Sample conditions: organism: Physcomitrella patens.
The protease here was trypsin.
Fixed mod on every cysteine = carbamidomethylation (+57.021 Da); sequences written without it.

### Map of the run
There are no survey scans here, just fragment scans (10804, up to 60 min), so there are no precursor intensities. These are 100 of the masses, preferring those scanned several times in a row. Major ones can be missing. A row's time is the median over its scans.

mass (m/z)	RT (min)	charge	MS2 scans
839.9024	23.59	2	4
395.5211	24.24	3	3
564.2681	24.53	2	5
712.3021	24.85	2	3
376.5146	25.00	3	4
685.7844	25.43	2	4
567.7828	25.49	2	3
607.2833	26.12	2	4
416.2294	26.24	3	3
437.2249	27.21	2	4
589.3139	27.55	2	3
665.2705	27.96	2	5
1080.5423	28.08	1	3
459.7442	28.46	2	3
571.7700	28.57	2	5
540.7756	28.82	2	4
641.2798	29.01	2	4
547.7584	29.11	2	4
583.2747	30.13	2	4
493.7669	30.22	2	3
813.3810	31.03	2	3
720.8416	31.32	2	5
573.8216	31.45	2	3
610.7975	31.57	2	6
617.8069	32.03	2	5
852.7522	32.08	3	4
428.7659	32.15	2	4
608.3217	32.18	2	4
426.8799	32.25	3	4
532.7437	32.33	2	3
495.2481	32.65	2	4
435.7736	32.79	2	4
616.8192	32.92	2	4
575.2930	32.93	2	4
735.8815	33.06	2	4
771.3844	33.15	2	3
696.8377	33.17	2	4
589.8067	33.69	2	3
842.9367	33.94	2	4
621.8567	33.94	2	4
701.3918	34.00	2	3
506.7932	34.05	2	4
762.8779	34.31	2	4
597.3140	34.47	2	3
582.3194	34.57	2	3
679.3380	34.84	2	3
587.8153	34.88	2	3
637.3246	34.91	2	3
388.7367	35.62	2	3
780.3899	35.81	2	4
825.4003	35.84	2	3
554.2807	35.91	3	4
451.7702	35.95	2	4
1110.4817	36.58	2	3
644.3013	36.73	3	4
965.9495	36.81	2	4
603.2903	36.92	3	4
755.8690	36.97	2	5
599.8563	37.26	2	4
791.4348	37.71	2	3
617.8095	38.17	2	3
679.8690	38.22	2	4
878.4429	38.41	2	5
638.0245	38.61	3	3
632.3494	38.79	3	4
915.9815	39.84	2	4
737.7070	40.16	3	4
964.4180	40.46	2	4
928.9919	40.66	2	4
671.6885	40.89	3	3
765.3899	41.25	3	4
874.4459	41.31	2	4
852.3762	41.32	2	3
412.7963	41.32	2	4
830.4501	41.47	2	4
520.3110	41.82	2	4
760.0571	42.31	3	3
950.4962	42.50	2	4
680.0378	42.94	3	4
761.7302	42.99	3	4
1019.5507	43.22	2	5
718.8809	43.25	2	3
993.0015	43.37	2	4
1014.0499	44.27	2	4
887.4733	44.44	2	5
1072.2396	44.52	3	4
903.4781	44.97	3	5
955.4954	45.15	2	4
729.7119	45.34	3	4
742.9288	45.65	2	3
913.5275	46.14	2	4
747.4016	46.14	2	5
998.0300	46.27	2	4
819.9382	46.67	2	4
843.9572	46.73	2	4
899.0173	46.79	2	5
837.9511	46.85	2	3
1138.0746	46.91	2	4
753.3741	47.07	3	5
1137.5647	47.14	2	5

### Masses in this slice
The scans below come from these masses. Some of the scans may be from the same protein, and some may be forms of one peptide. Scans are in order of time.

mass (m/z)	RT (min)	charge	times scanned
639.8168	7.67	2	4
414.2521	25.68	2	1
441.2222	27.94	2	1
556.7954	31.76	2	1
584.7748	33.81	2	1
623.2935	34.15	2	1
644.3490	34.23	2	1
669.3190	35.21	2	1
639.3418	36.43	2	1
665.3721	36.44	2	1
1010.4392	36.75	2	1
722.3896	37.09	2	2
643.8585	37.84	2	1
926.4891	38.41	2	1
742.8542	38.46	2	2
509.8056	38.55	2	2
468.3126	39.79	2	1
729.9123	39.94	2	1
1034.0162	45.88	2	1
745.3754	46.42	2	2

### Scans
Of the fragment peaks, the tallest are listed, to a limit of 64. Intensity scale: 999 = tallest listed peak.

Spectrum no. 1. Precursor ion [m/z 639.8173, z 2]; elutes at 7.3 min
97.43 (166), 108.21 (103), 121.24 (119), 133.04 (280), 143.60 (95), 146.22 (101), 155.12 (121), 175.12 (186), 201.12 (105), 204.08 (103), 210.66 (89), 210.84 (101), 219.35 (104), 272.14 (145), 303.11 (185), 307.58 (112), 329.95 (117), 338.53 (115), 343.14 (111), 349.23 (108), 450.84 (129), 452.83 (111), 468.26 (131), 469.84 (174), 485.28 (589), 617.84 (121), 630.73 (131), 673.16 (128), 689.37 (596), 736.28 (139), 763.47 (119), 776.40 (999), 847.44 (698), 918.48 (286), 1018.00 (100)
Assignment: no confident match

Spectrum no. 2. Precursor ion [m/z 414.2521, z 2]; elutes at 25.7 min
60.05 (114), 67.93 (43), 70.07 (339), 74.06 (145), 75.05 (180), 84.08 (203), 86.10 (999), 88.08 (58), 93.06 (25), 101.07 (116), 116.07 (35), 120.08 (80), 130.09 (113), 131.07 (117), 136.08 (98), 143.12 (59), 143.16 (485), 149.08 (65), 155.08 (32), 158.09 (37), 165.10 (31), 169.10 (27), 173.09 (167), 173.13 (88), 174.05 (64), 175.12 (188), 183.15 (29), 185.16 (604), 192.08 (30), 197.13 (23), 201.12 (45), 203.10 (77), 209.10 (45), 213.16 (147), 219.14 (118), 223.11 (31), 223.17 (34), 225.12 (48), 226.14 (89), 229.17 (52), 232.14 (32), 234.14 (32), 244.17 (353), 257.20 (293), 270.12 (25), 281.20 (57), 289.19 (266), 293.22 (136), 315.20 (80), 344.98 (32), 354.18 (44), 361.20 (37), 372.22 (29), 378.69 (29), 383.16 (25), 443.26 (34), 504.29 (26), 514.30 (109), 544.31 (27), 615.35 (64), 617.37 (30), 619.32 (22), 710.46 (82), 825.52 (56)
Assignment: IVATAGAPK
Estimated confidence: 99%
Also possible: none close
From: Galactose oxidase-like Early set domain-containing protein (LOC112289887, A0A2K1JQW8, Physcomitrium patens)
Explained peaks: 70.07 Imm-P, 74.06 Imm-T, 84.08 Imm-K-NH3, 86.10 Imm-L/I, 185.16 a2, 213.16 b2, 244.17 y2, 315.20 y3, 372.22 y4, 443.26 y5, 544.31 y6, 615.35 y7

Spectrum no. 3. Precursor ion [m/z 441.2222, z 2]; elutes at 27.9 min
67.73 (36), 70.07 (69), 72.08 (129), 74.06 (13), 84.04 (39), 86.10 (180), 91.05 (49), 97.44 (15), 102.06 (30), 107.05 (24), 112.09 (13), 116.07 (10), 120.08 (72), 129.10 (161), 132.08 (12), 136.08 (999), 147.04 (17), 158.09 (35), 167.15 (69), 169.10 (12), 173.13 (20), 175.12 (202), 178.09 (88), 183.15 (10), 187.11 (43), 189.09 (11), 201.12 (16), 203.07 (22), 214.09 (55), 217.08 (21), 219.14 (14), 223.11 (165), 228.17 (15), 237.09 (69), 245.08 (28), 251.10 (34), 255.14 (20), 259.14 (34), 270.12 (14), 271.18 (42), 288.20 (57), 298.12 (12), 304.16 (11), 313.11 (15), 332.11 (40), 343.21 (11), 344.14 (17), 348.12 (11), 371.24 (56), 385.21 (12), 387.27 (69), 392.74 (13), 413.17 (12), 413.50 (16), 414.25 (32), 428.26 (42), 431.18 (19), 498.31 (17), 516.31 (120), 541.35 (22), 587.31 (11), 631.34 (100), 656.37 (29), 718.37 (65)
Assignment: YSDEVIR
Estimated confidence: 99%
Also possible: none close
From: Large ribosomal subunit protein uL6c (LOC112288782, A9SYQ3, Physcomitrium patens)
Explained peaks: 72.08 Imm-V, 84.04 Imm-E-H2O, 86.10 Imm-L/I, 102.06 Imm-E, 112.09 Imm-R-NH3, 136.08 Imm-Y, 158.09 y1-NH3, 175.12 y1, 203.07 internal-SD, 217.08 internal-DE-CO, 223.11 a2, 245.08 internal-DE, 251.10 b2, 271.18 y2-NH3, 288.20 y2, 332.11 internal-SDE, 344.14 internal-DEV, 348.12 b3-H2O, 387.27 y3, 431.18 internal-SDEV, 498.31 y4-H2O, 516.31 y4, 631.34 y5, 718.37 y6

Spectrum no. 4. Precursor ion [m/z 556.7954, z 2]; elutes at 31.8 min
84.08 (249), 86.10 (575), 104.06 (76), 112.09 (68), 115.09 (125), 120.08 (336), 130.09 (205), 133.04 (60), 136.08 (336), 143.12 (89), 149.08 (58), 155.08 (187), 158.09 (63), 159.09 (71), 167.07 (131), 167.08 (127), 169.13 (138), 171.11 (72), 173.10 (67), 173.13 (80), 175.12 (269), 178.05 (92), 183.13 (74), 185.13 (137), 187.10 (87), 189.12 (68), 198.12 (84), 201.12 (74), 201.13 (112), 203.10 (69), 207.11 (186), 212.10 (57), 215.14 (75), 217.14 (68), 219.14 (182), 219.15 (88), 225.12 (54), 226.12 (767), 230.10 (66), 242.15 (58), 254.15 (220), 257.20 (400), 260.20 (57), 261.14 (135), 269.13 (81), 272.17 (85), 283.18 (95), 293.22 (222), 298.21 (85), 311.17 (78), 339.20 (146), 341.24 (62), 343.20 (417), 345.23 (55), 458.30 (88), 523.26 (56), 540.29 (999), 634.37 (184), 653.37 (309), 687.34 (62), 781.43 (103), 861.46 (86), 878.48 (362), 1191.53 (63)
Assignment: AYPQIPGNPR
Estimated confidence: 99%
Also possible: none close
From: Galactose oxidase-like Early set domain-containing protein (LOC112289887, A0A2K1JQW8, Physcomitrium patens)
Explained peaks: 86.10 Imm-L/I, 136.08 Imm-Y, 158.09 y1-NH3, 175.12 y1, 207.11 a2, 272.17 y2, 339.20 internal-PQI, 523.26 y5-NH3, 540.29 y5, 653.37 y6, 781.43 y7, 861.46 y8-NH3, 878.48 y8

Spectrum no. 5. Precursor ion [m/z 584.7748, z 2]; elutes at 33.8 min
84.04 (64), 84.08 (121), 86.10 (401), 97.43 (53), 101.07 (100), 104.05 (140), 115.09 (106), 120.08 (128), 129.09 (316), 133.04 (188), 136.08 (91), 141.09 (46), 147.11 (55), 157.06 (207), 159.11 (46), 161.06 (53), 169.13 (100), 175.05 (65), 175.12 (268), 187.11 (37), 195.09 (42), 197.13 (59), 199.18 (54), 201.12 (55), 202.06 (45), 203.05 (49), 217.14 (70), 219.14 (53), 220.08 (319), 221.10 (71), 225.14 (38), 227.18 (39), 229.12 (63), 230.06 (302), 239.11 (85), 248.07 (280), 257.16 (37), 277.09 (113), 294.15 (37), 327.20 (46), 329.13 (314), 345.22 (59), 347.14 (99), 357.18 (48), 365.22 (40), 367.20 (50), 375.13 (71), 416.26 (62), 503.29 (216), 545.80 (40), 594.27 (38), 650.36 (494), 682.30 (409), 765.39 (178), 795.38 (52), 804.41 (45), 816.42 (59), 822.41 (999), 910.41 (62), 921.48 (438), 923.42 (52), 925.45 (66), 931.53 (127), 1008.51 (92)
Assignment: CSVGDFSAAVR
Estimated confidence: 99%
Also possible: none close
From: Large ribosomal subunit protein uL6c (LOC112288782, A9SYQ3, Physcomitrium patens)
Explained peaks: 120.08 Imm-F, 133.04 a1, 159.11 internal-SV-CO, 175.12 y1, 187.11 internal-SV, 220.08 a2, 230.06 b2-H2O, 248.07 b2, 257.16 y2-NH3, 329.13 b3-H2O, 345.22 y3, 347.14 b3, 416.26 y4, 503.29 y5, 650.36 y6, 765.39 y7, 804.41 y8-H2O, 822.41 y8, 921.48 y9, 1008.51 y10
Apparently also in the isolation window: AGMDLPYSCR [z=2] - 375.13 b4, 682.30 y5, 795.38 y6, 910.41 y7

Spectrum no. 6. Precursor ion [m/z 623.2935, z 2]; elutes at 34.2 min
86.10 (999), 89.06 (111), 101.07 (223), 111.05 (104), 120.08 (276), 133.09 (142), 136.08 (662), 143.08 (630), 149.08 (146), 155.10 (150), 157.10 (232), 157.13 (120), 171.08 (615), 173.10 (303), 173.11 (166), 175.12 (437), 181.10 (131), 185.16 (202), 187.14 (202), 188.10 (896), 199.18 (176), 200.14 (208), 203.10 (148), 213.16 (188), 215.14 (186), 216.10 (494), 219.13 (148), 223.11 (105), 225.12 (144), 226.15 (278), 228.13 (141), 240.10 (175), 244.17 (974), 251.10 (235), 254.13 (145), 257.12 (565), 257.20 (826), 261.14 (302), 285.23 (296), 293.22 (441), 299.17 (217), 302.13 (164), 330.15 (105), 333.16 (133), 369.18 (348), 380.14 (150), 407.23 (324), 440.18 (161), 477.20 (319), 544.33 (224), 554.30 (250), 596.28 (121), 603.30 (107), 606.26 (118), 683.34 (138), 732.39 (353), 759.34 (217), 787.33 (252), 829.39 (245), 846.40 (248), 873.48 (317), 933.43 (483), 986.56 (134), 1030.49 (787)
Assignment: NTPSYEFYPK
Estimated confidence: 99%
Also possible: none close
From: Galactose oxidase-like Early set domain-containing protein (LOC112289887, A0A2K1JQW8, Physcomitrium patens)
Explained peaks: 120.08 Imm-F, 136.08 Imm-Y, 188.10 a2, 216.10 b2, 226.15 y2-H2O, 244.17 y2, 380.14 internal-SYE, 407.23 y3, 440.18 internal-YEF, 477.20 internal-PSYE, 554.30 y4, 683.34 y5, 787.33 internal-PSYEFY, 846.40 y6, 933.43 y7, 1030.49 y8

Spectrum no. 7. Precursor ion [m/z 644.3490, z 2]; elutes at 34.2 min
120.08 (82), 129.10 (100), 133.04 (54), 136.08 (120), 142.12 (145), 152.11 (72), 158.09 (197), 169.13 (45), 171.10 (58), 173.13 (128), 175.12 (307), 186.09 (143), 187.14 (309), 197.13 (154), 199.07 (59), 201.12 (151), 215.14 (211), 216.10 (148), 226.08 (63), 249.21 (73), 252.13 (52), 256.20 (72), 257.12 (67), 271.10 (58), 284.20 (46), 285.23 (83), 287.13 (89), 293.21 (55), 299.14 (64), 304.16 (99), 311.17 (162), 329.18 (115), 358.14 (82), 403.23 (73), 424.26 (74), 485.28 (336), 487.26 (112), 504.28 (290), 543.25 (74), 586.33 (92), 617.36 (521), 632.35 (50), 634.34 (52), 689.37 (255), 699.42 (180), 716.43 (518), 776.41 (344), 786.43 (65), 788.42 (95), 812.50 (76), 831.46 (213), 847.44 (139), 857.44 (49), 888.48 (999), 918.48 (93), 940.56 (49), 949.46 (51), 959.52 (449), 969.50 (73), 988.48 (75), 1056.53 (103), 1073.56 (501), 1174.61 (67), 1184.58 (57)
Assignment: LTNAGDVLTVER
Estimated confidence: 99%
Also possible: none close
From: Large ribosomal subunit protein uL6c (LOC112288782, A9SYQ3, Physcomitrium patens)
Explained peaks: 158.09 y1-NH3, 173.13 internal-TV-CO, 175.12 y1, 186.09 internal-NA, 187.14 a2, 197.13 b2-H2O, 201.12 internal-TV, 215.14 b2, 216.10 internal-TN, 287.13 y2-NH3, 304.16 y2, 311.17 b3-H2O, 329.18 b3, 403.23 y3, 504.28 y4, 617.36 y5, 716.43 y6, 831.46 y7, 888.48 y8, 959.52 y9, 1056.53 y10-NH3, 1073.56 y10, 1174.61 y11

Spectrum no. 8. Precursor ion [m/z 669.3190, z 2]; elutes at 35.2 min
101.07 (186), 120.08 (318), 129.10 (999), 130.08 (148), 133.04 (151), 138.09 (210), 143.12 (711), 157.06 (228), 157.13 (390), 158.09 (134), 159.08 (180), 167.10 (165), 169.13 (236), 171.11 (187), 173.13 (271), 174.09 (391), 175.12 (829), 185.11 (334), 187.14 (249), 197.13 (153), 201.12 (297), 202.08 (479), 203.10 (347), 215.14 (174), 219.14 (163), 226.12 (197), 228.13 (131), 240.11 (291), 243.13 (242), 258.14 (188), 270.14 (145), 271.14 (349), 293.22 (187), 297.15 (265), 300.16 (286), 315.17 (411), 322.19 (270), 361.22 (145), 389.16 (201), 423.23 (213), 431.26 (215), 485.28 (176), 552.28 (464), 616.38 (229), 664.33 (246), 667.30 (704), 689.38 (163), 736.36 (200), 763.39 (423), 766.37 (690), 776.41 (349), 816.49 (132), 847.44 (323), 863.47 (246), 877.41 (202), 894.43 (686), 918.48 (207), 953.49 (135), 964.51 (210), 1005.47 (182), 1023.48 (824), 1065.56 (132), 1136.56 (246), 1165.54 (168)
Assignment: NSLEQVDEFTR
Estimated confidence: 99%
Also possible: none close
From: Cytochrome b559 subunit alpha (psbE, Q6YXL9, Physcomitrium patens)
Explained peaks: 101.07 Imm-Q, 120.08 Imm-F, 158.09 y1-NH3, 174.09 a2, 175.12 y1, 202.08 b2, 297.15 b3-H2O, 315.17 b3, 423.23 y3, 552.28 y4, 667.30 y5, 766.37 y6, 877.41 y7-NH3, 894.43 y7, 1005.47 y8-H2O, 1023.48 y8, 1136.56 y9

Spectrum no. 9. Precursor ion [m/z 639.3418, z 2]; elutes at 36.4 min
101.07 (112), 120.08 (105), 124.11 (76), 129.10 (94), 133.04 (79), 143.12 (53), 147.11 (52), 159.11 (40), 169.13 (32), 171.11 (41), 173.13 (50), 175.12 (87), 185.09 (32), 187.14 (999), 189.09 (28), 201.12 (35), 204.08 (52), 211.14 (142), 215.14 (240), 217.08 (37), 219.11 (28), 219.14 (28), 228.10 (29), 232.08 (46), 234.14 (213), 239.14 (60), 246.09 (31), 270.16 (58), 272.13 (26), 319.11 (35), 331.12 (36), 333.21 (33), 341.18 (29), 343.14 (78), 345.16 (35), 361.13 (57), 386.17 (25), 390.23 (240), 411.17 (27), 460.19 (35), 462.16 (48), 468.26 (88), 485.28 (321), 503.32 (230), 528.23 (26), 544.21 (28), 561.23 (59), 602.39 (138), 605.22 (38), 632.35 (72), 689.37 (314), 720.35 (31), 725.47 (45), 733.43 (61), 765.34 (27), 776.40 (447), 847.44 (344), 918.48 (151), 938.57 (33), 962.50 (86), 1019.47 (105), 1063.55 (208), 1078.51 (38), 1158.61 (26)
Assignment: TLTDNMVIGVSK
Estimated confidence: 99%
Also possible: none close
From: Large ribosomal subunit protein uL6c (LOC112288782, A9SYQ3, Physcomitrium patens)
Explained peaks: 129.10 y1-H2O, 147.11 y1, 187.14 a2, 215.14 b2, 234.14 y2, 331.12 internal-TDN, 333.21 y3, 345.16 internal-NMV, 390.23 y4, 460.19 internal-DNMV, 462.16 internal-TDNM, 503.32 y5, 528.23 b5-NH3, 602.39 y6, 733.43 y7, 962.50 y9, 1063.55 y10, 1158.61 y11-H2O

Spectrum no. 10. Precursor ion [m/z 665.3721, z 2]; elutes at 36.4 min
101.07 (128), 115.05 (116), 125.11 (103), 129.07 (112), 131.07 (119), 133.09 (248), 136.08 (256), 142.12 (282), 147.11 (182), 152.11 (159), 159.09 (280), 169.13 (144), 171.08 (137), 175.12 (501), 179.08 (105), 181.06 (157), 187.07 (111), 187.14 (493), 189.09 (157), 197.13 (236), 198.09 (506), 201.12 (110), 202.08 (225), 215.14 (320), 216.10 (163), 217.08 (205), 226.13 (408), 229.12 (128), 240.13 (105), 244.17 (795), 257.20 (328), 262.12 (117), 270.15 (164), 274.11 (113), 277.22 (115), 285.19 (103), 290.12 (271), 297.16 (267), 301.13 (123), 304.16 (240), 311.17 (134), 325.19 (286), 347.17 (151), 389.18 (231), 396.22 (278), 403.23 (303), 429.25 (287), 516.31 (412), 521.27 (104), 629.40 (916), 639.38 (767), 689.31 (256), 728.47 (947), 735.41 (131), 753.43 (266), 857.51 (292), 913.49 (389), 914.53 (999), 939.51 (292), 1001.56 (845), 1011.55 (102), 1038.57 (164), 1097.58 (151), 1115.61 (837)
Assignment: LTNSGEVLLVER
Estimated confidence: 99%
Also possible: none close
From: a variant or close relative of Large ribosomal subunit protein uL6c (LOC112288782, A9SYQ3, Physcomitrium patens)
Explained peaks: 175.12 y1, 187.07 internal-GE, 187.14 a2, 197.13 b2-H2O, 198.09 internal-TN-H2O, 201.12 internal-EV-CO, 202.08 internal-NS, 215.14 b2, 216.10 internal-TN, 229.12 internal-EV, 304.16 y2, 311.17 b3-H2O, 403.23 y3, 516.31 y4, 629.40 y5, 728.47 y6, 857.51 y7, 914.53 y8, 1001.56 y9, 1115.61 y10

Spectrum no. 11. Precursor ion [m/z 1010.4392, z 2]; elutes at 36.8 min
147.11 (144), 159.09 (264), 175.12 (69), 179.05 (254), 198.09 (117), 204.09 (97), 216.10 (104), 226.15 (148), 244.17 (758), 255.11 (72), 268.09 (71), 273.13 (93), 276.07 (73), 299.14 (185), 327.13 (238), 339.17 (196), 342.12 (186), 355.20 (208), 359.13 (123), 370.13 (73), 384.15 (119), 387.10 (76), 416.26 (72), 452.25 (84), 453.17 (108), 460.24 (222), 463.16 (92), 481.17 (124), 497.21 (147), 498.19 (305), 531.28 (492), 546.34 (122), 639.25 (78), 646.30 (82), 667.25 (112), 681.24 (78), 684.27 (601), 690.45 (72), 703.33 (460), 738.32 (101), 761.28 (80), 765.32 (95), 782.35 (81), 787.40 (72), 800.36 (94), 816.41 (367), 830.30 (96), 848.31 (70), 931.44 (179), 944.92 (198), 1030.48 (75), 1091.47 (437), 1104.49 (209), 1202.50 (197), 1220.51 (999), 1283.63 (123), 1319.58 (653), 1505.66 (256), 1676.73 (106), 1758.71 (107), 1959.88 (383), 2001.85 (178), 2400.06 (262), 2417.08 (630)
Assignment: QSGAGNWVECDIGDASEPK
Estimated confidence: 99%
Also possible: none close
From: Cartilage acidic protein 2 (CRTAC-2, A1XF86, Physcomitrium patens)
Explained peaks: 147.11 y1, 159.09 Imm-W, 198.09 b2-H2O, 216.10 b2, 226.15 y2-H2O, 244.17 y2, 255.11 b3-H2O, 276.07 internal-CD, 327.13 b4-NH3, 355.20 y3-H2O, 384.15 b5-NH3, 460.24 y4, 497.21 b6-H2O, 498.19 b6-NH3, 531.28 y5, 646.30 y6, 684.27 b7-NH3, 703.33 y7, 782.35 b8-H2O, 800.36 b8, 816.41 y8, 931.44 y9, 1091.47 y10, 1202.50 y11-H2O, 1220.51 y11, 1319.58 y12, 1505.66 y13, 1676.73 y15, 1758.71 b17-H2O

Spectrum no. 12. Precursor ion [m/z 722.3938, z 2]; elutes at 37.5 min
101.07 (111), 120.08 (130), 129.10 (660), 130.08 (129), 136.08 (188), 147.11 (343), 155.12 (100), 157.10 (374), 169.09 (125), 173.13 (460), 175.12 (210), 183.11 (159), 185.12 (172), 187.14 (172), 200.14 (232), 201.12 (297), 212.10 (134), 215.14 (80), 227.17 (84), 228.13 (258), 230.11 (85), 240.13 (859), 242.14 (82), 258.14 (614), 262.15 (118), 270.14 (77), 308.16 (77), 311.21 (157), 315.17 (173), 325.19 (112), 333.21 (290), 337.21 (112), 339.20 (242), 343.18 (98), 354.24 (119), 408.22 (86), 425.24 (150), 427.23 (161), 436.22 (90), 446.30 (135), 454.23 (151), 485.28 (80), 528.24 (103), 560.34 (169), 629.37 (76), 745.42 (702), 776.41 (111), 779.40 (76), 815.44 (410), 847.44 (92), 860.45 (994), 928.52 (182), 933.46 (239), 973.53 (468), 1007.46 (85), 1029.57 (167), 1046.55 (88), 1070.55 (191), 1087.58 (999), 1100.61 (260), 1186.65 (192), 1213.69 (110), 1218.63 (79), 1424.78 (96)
Assignment: GVTVNLDGQNLSVK
Estimated confidence: 99%
Also possible: none close
From: a variant or close relative of Large ribosomal subunit protein uL6c (LOC112288782, A9SYQ3, Physcomitrium patens)
Explained peaks: 101.07 Imm-Q, 129.10 a2, 130.08 y1-NH3, 147.11 y1, 157.10 b2, 173.13 internal-VT-CO, 183.11 internal-VT-H2O, 200.14 internal-NL-CO, 201.12 internal-VT, 228.13 internal-NL, 240.13 b3-H2O, 258.14 b3, 315.17 internal-TVN, 333.21 y3, 339.20 b4-H2O, 446.30 y4, 454.23 b5-NH3, 560.34 y5, 745.42 y7, 860.45 y8, 973.53 y9, 1070.55 y10-NH3, 1087.58 y10, 1186.65 y11
Apparently also in the isolation window: QTIATLGENIQVR [z=2] - 175.12 y1, 230.11 b2, 629.37 y5, 815.44 y7, 928.52 y8, 1029.57 y9, 1100.61 y10, 1213.69 y11

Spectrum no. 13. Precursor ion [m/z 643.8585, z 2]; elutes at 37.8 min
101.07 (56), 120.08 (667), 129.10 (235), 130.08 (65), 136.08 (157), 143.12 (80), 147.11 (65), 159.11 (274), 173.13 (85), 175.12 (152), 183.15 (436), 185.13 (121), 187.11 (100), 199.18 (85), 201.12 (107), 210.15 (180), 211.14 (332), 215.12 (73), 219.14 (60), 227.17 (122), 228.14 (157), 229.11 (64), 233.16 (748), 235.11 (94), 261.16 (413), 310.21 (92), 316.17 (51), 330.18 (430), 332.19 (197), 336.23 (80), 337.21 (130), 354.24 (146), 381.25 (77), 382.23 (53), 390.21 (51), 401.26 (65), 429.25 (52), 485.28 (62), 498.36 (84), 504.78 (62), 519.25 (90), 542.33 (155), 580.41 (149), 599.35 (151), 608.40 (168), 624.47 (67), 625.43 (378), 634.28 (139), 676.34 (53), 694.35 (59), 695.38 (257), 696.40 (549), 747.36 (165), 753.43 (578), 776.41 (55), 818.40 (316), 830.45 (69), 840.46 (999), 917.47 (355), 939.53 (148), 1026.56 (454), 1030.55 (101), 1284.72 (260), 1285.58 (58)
Assignment: LFSVSGPGPIGGAK
Estimated confidence: 99%
Also possible: none close
From: Cartilage acidic protein 2 (CRTAC-2, A1XF86, Physcomitrium patens)
Explained peaks: 120.08 Imm-F, 129.10 y1-H2O, 147.11 y1, 183.15 internal-PI-CO, 187.11 internal-SV, 201.12 y2-NH3, 211.14 internal-PI, 228.14 internal-IGG, 233.16 a2, 235.11 internal-FS, 261.16 b2, 330.18 b3-H2O, 332.19 y4, 429.25 b4-H2O, 504.78 y12-H2O^2, 542.33 y6, 599.35 y7, 696.40 y8, 753.43 y9, 840.46 y10, 939.53 y11, 1026.56 y12

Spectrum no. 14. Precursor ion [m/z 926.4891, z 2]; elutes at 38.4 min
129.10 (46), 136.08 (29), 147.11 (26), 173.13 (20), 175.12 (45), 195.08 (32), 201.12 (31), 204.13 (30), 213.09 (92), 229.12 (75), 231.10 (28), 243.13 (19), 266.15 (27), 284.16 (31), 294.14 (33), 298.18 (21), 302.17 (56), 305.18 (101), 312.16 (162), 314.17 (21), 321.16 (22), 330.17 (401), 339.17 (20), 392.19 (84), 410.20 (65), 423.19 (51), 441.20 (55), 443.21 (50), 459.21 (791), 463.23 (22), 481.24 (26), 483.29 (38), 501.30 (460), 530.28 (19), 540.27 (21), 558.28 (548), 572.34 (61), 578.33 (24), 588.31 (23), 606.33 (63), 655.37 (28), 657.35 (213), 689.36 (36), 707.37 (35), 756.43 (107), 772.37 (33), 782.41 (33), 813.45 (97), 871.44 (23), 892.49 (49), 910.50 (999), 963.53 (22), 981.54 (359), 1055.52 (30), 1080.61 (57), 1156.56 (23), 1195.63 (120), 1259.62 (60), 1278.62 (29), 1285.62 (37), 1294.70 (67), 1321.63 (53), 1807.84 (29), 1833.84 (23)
Assignment: (ac)-STVEVVDVAPGPSAPVTGK
Estimated confidence: 99%
Also possible: none close
From: Anaphase-promoting complex subunit 4 WD40 domain-containing protein (LOC112292071, A9TTX0, Physcomitrium patens)
Explained peaks: 129.10 y1-H2O, 147.11 y1, 173.13 internal-TV-CO, 201.12 internal-TV, 204.13 y2, 213.09 b2-H2O, 229.12 internal-VE, 231.10 b2, 298.18 internal-PVT, 302.17 a3, 305.18 y3, 312.16 b3-H2O, 314.17 internal-VVD, 330.17 b3, 339.17 internal-PGPS, 410.20 internal-PGPSA, 441.20 b4-H2O, 443.21 internal-EVVD, 459.21 b4, 483.29 y5-H2O, 501.30 y5, 530.28 a5, 540.27 b5-H2O, 558.28 b5, 572.34 y6, 657.35 b6, 756.43 y8, 772.37 b7, 813.45 y9, 871.44 b8, 892.49 y10-H2O, 910.50 y10, 963.53 y11-H2O, 981.54 y11, 1080.61 y12, 1195.63 y13, 1294.70 y14

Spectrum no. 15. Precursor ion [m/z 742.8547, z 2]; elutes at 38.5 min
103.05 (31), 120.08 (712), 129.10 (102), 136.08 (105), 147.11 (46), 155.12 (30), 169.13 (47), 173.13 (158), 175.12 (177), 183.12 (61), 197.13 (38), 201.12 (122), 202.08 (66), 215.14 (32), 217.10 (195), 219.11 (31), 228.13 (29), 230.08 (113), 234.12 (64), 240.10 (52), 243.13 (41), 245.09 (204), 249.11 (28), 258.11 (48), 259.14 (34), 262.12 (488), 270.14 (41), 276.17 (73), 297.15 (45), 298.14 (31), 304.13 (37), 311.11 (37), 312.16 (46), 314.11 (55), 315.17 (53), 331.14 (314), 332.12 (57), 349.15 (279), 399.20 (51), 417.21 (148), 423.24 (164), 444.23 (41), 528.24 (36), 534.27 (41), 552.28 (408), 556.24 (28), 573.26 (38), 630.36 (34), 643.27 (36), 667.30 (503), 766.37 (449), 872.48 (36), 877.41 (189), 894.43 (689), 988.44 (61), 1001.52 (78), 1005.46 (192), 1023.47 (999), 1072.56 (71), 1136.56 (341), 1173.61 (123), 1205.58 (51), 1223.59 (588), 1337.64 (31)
Compared with scan 8, this peptide measures about 147.07 Da heavier. Shared peaks include scan 8's y1, y3, y4, y5, y6, y7, y8 and y9. Moved by the same mass: scan 8's b2 to 349.15 (b3 here).
Assignment: FNSLEQVDEFTR
Estimated confidence: 99%
Also possible: none close
From: Cytochrome b559 subunit alpha (psbE, Q6YXL9, Physcomitrium patens)
Explained peaks: 120.08 Imm-F, 173.13 internal-SL-CO, 175.12 y1, 201.12 internal-SL, 202.08 internal-NS, 215.14 internal-LE-CO, 228.13 internal-QV, 234.12 a2, 240.10 internal-EQ-H2O, 243.13 internal-LE, 245.09 b2-NH3, 258.11 internal-EQ, 259.14 y2-NH3, 262.12 b2, 276.17 y2, 297.15 internal-NSL-H2O, 315.17 internal-NSL, 331.14 b3-H2O, 332.12 b3-NH3, 349.15 b3, 423.24 y3, 444.23 b4-H2O, 534.27 y4-H2O, 552.28 y4, 573.26 b5-H2O, 667.30 y5, 766.37 y6, 877.41 y7-NH3, 894.43 y7, 1005.46 y8-H2O, 1023.47 y8, 1136.56 y9, 1205.58 y10-H2O, 1223.59 y10, 1337.64 y11

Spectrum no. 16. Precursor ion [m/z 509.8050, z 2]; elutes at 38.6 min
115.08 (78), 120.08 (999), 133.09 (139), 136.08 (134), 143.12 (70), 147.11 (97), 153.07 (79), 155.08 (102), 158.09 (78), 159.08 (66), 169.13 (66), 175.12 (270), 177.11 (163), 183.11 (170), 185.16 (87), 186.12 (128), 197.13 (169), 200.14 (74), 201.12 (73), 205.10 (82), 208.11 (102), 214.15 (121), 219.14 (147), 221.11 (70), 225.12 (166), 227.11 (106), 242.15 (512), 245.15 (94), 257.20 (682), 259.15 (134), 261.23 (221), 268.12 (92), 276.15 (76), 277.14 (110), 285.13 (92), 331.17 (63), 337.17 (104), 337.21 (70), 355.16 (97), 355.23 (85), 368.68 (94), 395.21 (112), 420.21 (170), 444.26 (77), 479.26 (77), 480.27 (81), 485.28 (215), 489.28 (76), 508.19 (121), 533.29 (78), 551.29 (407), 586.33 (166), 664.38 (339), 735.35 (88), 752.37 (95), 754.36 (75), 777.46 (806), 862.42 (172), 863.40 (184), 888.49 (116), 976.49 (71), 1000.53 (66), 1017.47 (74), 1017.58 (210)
Assignment: LQLIGVGYR
Estimated confidence: 99%
Also possible: none close
From: Large ribosomal subunit protein uL6c (LOC112288782, A9SYQ3, Physcomitrium patens)
Explained peaks: 136.08 Imm-Y, 158.09 y1-NH3, 175.12 y1, 214.15 a2, 225.12 b2-NH3, 242.15 b2, 355.23 b3, 395.21 y3, 551.29 y5, 664.38 y6, 777.46 y7, 888.49 y8-NH3

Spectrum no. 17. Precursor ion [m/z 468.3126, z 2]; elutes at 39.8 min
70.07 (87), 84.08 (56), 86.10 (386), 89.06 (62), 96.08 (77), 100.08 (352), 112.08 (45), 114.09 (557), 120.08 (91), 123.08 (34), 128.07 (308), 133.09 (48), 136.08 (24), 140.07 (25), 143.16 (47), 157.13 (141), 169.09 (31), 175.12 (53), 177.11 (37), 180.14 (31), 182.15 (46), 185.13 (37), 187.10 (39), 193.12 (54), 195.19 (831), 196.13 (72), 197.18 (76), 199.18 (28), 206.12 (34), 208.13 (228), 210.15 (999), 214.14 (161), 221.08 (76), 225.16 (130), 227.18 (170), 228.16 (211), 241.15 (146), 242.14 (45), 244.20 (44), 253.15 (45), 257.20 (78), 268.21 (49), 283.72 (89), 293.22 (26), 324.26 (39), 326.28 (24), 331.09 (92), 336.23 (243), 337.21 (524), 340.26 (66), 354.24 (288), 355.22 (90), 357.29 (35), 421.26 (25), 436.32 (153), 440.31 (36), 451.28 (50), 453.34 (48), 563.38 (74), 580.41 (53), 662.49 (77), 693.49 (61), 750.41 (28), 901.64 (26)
Assignment: not identified

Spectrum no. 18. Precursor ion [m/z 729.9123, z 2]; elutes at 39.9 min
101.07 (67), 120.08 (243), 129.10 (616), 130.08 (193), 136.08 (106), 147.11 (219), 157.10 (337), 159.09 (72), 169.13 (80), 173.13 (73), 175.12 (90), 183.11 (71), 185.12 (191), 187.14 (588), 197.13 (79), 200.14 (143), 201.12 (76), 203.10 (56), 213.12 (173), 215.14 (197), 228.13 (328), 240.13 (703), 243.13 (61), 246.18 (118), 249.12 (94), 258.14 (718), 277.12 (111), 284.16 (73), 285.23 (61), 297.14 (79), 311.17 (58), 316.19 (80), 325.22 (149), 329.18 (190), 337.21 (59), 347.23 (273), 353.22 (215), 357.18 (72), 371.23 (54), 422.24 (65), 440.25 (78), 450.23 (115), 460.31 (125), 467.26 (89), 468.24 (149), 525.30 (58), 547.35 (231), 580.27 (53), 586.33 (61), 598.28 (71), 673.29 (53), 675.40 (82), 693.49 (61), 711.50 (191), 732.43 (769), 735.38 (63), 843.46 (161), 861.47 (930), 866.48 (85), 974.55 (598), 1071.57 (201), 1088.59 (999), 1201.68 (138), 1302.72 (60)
Assignment: GVTINLEGQSLTVK
Estimated confidence: 99%
Also possible: none close
From: Large ribosomal subunit protein uL6c (LOC112288782, A9SYQ3, Physcomitrium patens)
Explained peaks: 101.07 Imm-Q, 129.10 a2, 147.11 y1, 157.10 b2, 173.13 internal-VT-CO, 183.11 internal-VT-H2O, 187.14 internal-TI-CO, 197.13 internal-TI-H2O, 200.14 internal-IN-CO, 201.12 internal-VT, 215.14 internal-TI, 228.13 internal-IN, 240.13 b3-H2O, 243.13 internal-LE, 246.18 y2, 258.14 b3, 311.17 internal-TIN-H2O, 329.18 internal-TIN, 347.23 y3, 353.22 b4-H2O, 357.18 internal-NLE, 371.23 b4, 460.31 y4, 467.26 b5-H2O, 468.24 b5-NH3, 547.35 y5, 675.40 y6, 732.43 y7, 843.46 y8-H2O, 861.47 y8, 974.55 y9, 1071.57 y10-NH3, 1088.59 y10, 1201.68 y11, 1302.72 y12

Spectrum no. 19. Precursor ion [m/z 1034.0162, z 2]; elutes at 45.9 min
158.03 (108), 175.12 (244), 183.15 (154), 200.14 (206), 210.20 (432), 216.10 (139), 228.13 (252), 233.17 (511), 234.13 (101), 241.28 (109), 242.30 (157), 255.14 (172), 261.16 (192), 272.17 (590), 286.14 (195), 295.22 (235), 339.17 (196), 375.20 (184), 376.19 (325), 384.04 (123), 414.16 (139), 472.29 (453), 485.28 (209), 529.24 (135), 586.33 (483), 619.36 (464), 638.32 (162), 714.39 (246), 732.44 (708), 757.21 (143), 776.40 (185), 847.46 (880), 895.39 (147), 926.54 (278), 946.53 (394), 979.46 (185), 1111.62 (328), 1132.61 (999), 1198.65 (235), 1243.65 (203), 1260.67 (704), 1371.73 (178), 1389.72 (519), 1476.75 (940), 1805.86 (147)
Assignment: LFDSQSEQWVDLFSLPR
Estimated confidence: 99%
Also possible: none close
From: Cartilage acidic protein 2 (CRTAC-2, A1XF86, Physcomitrium patens)
Explained peaks: 175.12 y1, 216.10 internal-SQ, 255.14 y2-NH3, 261.16 b2, 272.17 y2, 376.19 b3, 472.29 y4, 529.24 internal-QWVD, 619.36 y5, 732.44 y6, 847.46 y7, 946.53 y8, 1132.61 y9, 1243.65 y10-NH3, 1260.67 y10, 1389.72 y11, 1476.75 y12

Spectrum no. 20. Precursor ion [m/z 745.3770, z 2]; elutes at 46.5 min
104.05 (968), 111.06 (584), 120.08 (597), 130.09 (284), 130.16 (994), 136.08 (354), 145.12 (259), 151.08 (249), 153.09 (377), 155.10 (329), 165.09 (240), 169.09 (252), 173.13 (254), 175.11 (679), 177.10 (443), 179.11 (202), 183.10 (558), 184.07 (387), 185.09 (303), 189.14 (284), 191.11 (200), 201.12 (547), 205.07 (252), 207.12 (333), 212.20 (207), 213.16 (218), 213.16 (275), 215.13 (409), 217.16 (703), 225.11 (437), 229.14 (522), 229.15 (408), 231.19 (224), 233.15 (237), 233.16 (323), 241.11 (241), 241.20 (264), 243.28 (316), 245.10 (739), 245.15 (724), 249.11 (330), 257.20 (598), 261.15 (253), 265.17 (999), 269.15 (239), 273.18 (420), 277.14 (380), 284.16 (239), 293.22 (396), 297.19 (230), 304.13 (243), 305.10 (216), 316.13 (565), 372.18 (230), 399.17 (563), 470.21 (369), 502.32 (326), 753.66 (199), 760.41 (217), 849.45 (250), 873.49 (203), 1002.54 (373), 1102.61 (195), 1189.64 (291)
Assignment: none found

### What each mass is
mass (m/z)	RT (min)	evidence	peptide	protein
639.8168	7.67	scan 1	no label	-
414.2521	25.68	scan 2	IVATAGAPK	Galactose oxidase-like Early set domain-containing protein (A0A2K1JQW8)
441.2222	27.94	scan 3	YSDEVIR	Large ribosomal subunit protein uL6c (A9SYQ3)
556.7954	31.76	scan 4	AYPQIPGNPR	Galactose oxidase-like Early set domain-containing protein (A0A2K1JQW8)
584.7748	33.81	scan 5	CSVGDFSAAVR	Large ribosomal subunit protein uL6c (A9SYQ3)
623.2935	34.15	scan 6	NTPSYEFYPK	Galactose oxidase-like Early set domain-containing protein (A0A2K1JQW8)
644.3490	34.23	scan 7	LTNAGDVLTVER	Large ribosomal subunit protein uL6c (A9SYQ3)
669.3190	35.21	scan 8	NSLEQVDEFTR	psbE
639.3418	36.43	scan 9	TLTDNMVIGVSK	Large ribosomal subunit protein uL6c (A9SYQ3)
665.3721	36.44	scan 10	LTNSGEVLLVER	a variant or close relative of Large ribosomal subunit protein uL6c (A9SYQ3)
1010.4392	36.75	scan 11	QSGAGNWVECDIGDASEPK	CRTAC-2
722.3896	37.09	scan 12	GVTVNLDGQNLSVK	a variant or close relative of Large ribosomal subunit protein uL6c (A9SYQ3)
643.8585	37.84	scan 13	LFSVSGPGPIGGAK	CRTAC-2
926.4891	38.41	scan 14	(ac)-STVEVVDVAPGPSAPVTGK	Anaphase-promoting complex subunit 4 WD40 domain-containing protein (A9TTX0)
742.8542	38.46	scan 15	FNSLEQVDEFTR	psbE
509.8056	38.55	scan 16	LQLIGVGYR	Large ribosomal subunit protein uL6c (A9SYQ3)
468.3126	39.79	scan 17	no label	-
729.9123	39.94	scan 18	GVTINLEGQSLTVK	Large ribosomal subunit protein uL6c (A9SYQ3)
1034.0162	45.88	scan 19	LFDSQSEQWVDLFSLPR	CRTAC-2
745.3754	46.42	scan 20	no label	-

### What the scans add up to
- Scans 2, 4 and 6: 3 peptides of Galactose oxidase-like Early set domain-containing protein (LOC112289887, A0A2K1JQW8, Physcomitrium patens). These scans cover residues 178-187, 239-248 and 299-307 of its 528 residues.
- Scans 3, 5, 7, 9, 10, 12, 16 and 18: 8 peptides of Large ribosomal subunit protein uL6c (LOC112288782, A9SYQ3, Physcomitrium patens) or of its close relatives.
- Scans 8 and 15: 2 peptides of Cytochrome b559 subunit alpha (psbE, Q6YXL9, Physcomitrium patens). These scans cover residues 70-81 of its 83 residues.
- Scans 11, 13 and 19: 3 peptides of Cartilage acidic protein 2 (CRTAC-2, A1XF86, Physcomitrium patens). These scans cover residues 160-176, 319-332 and 388-406 of its 534 residues.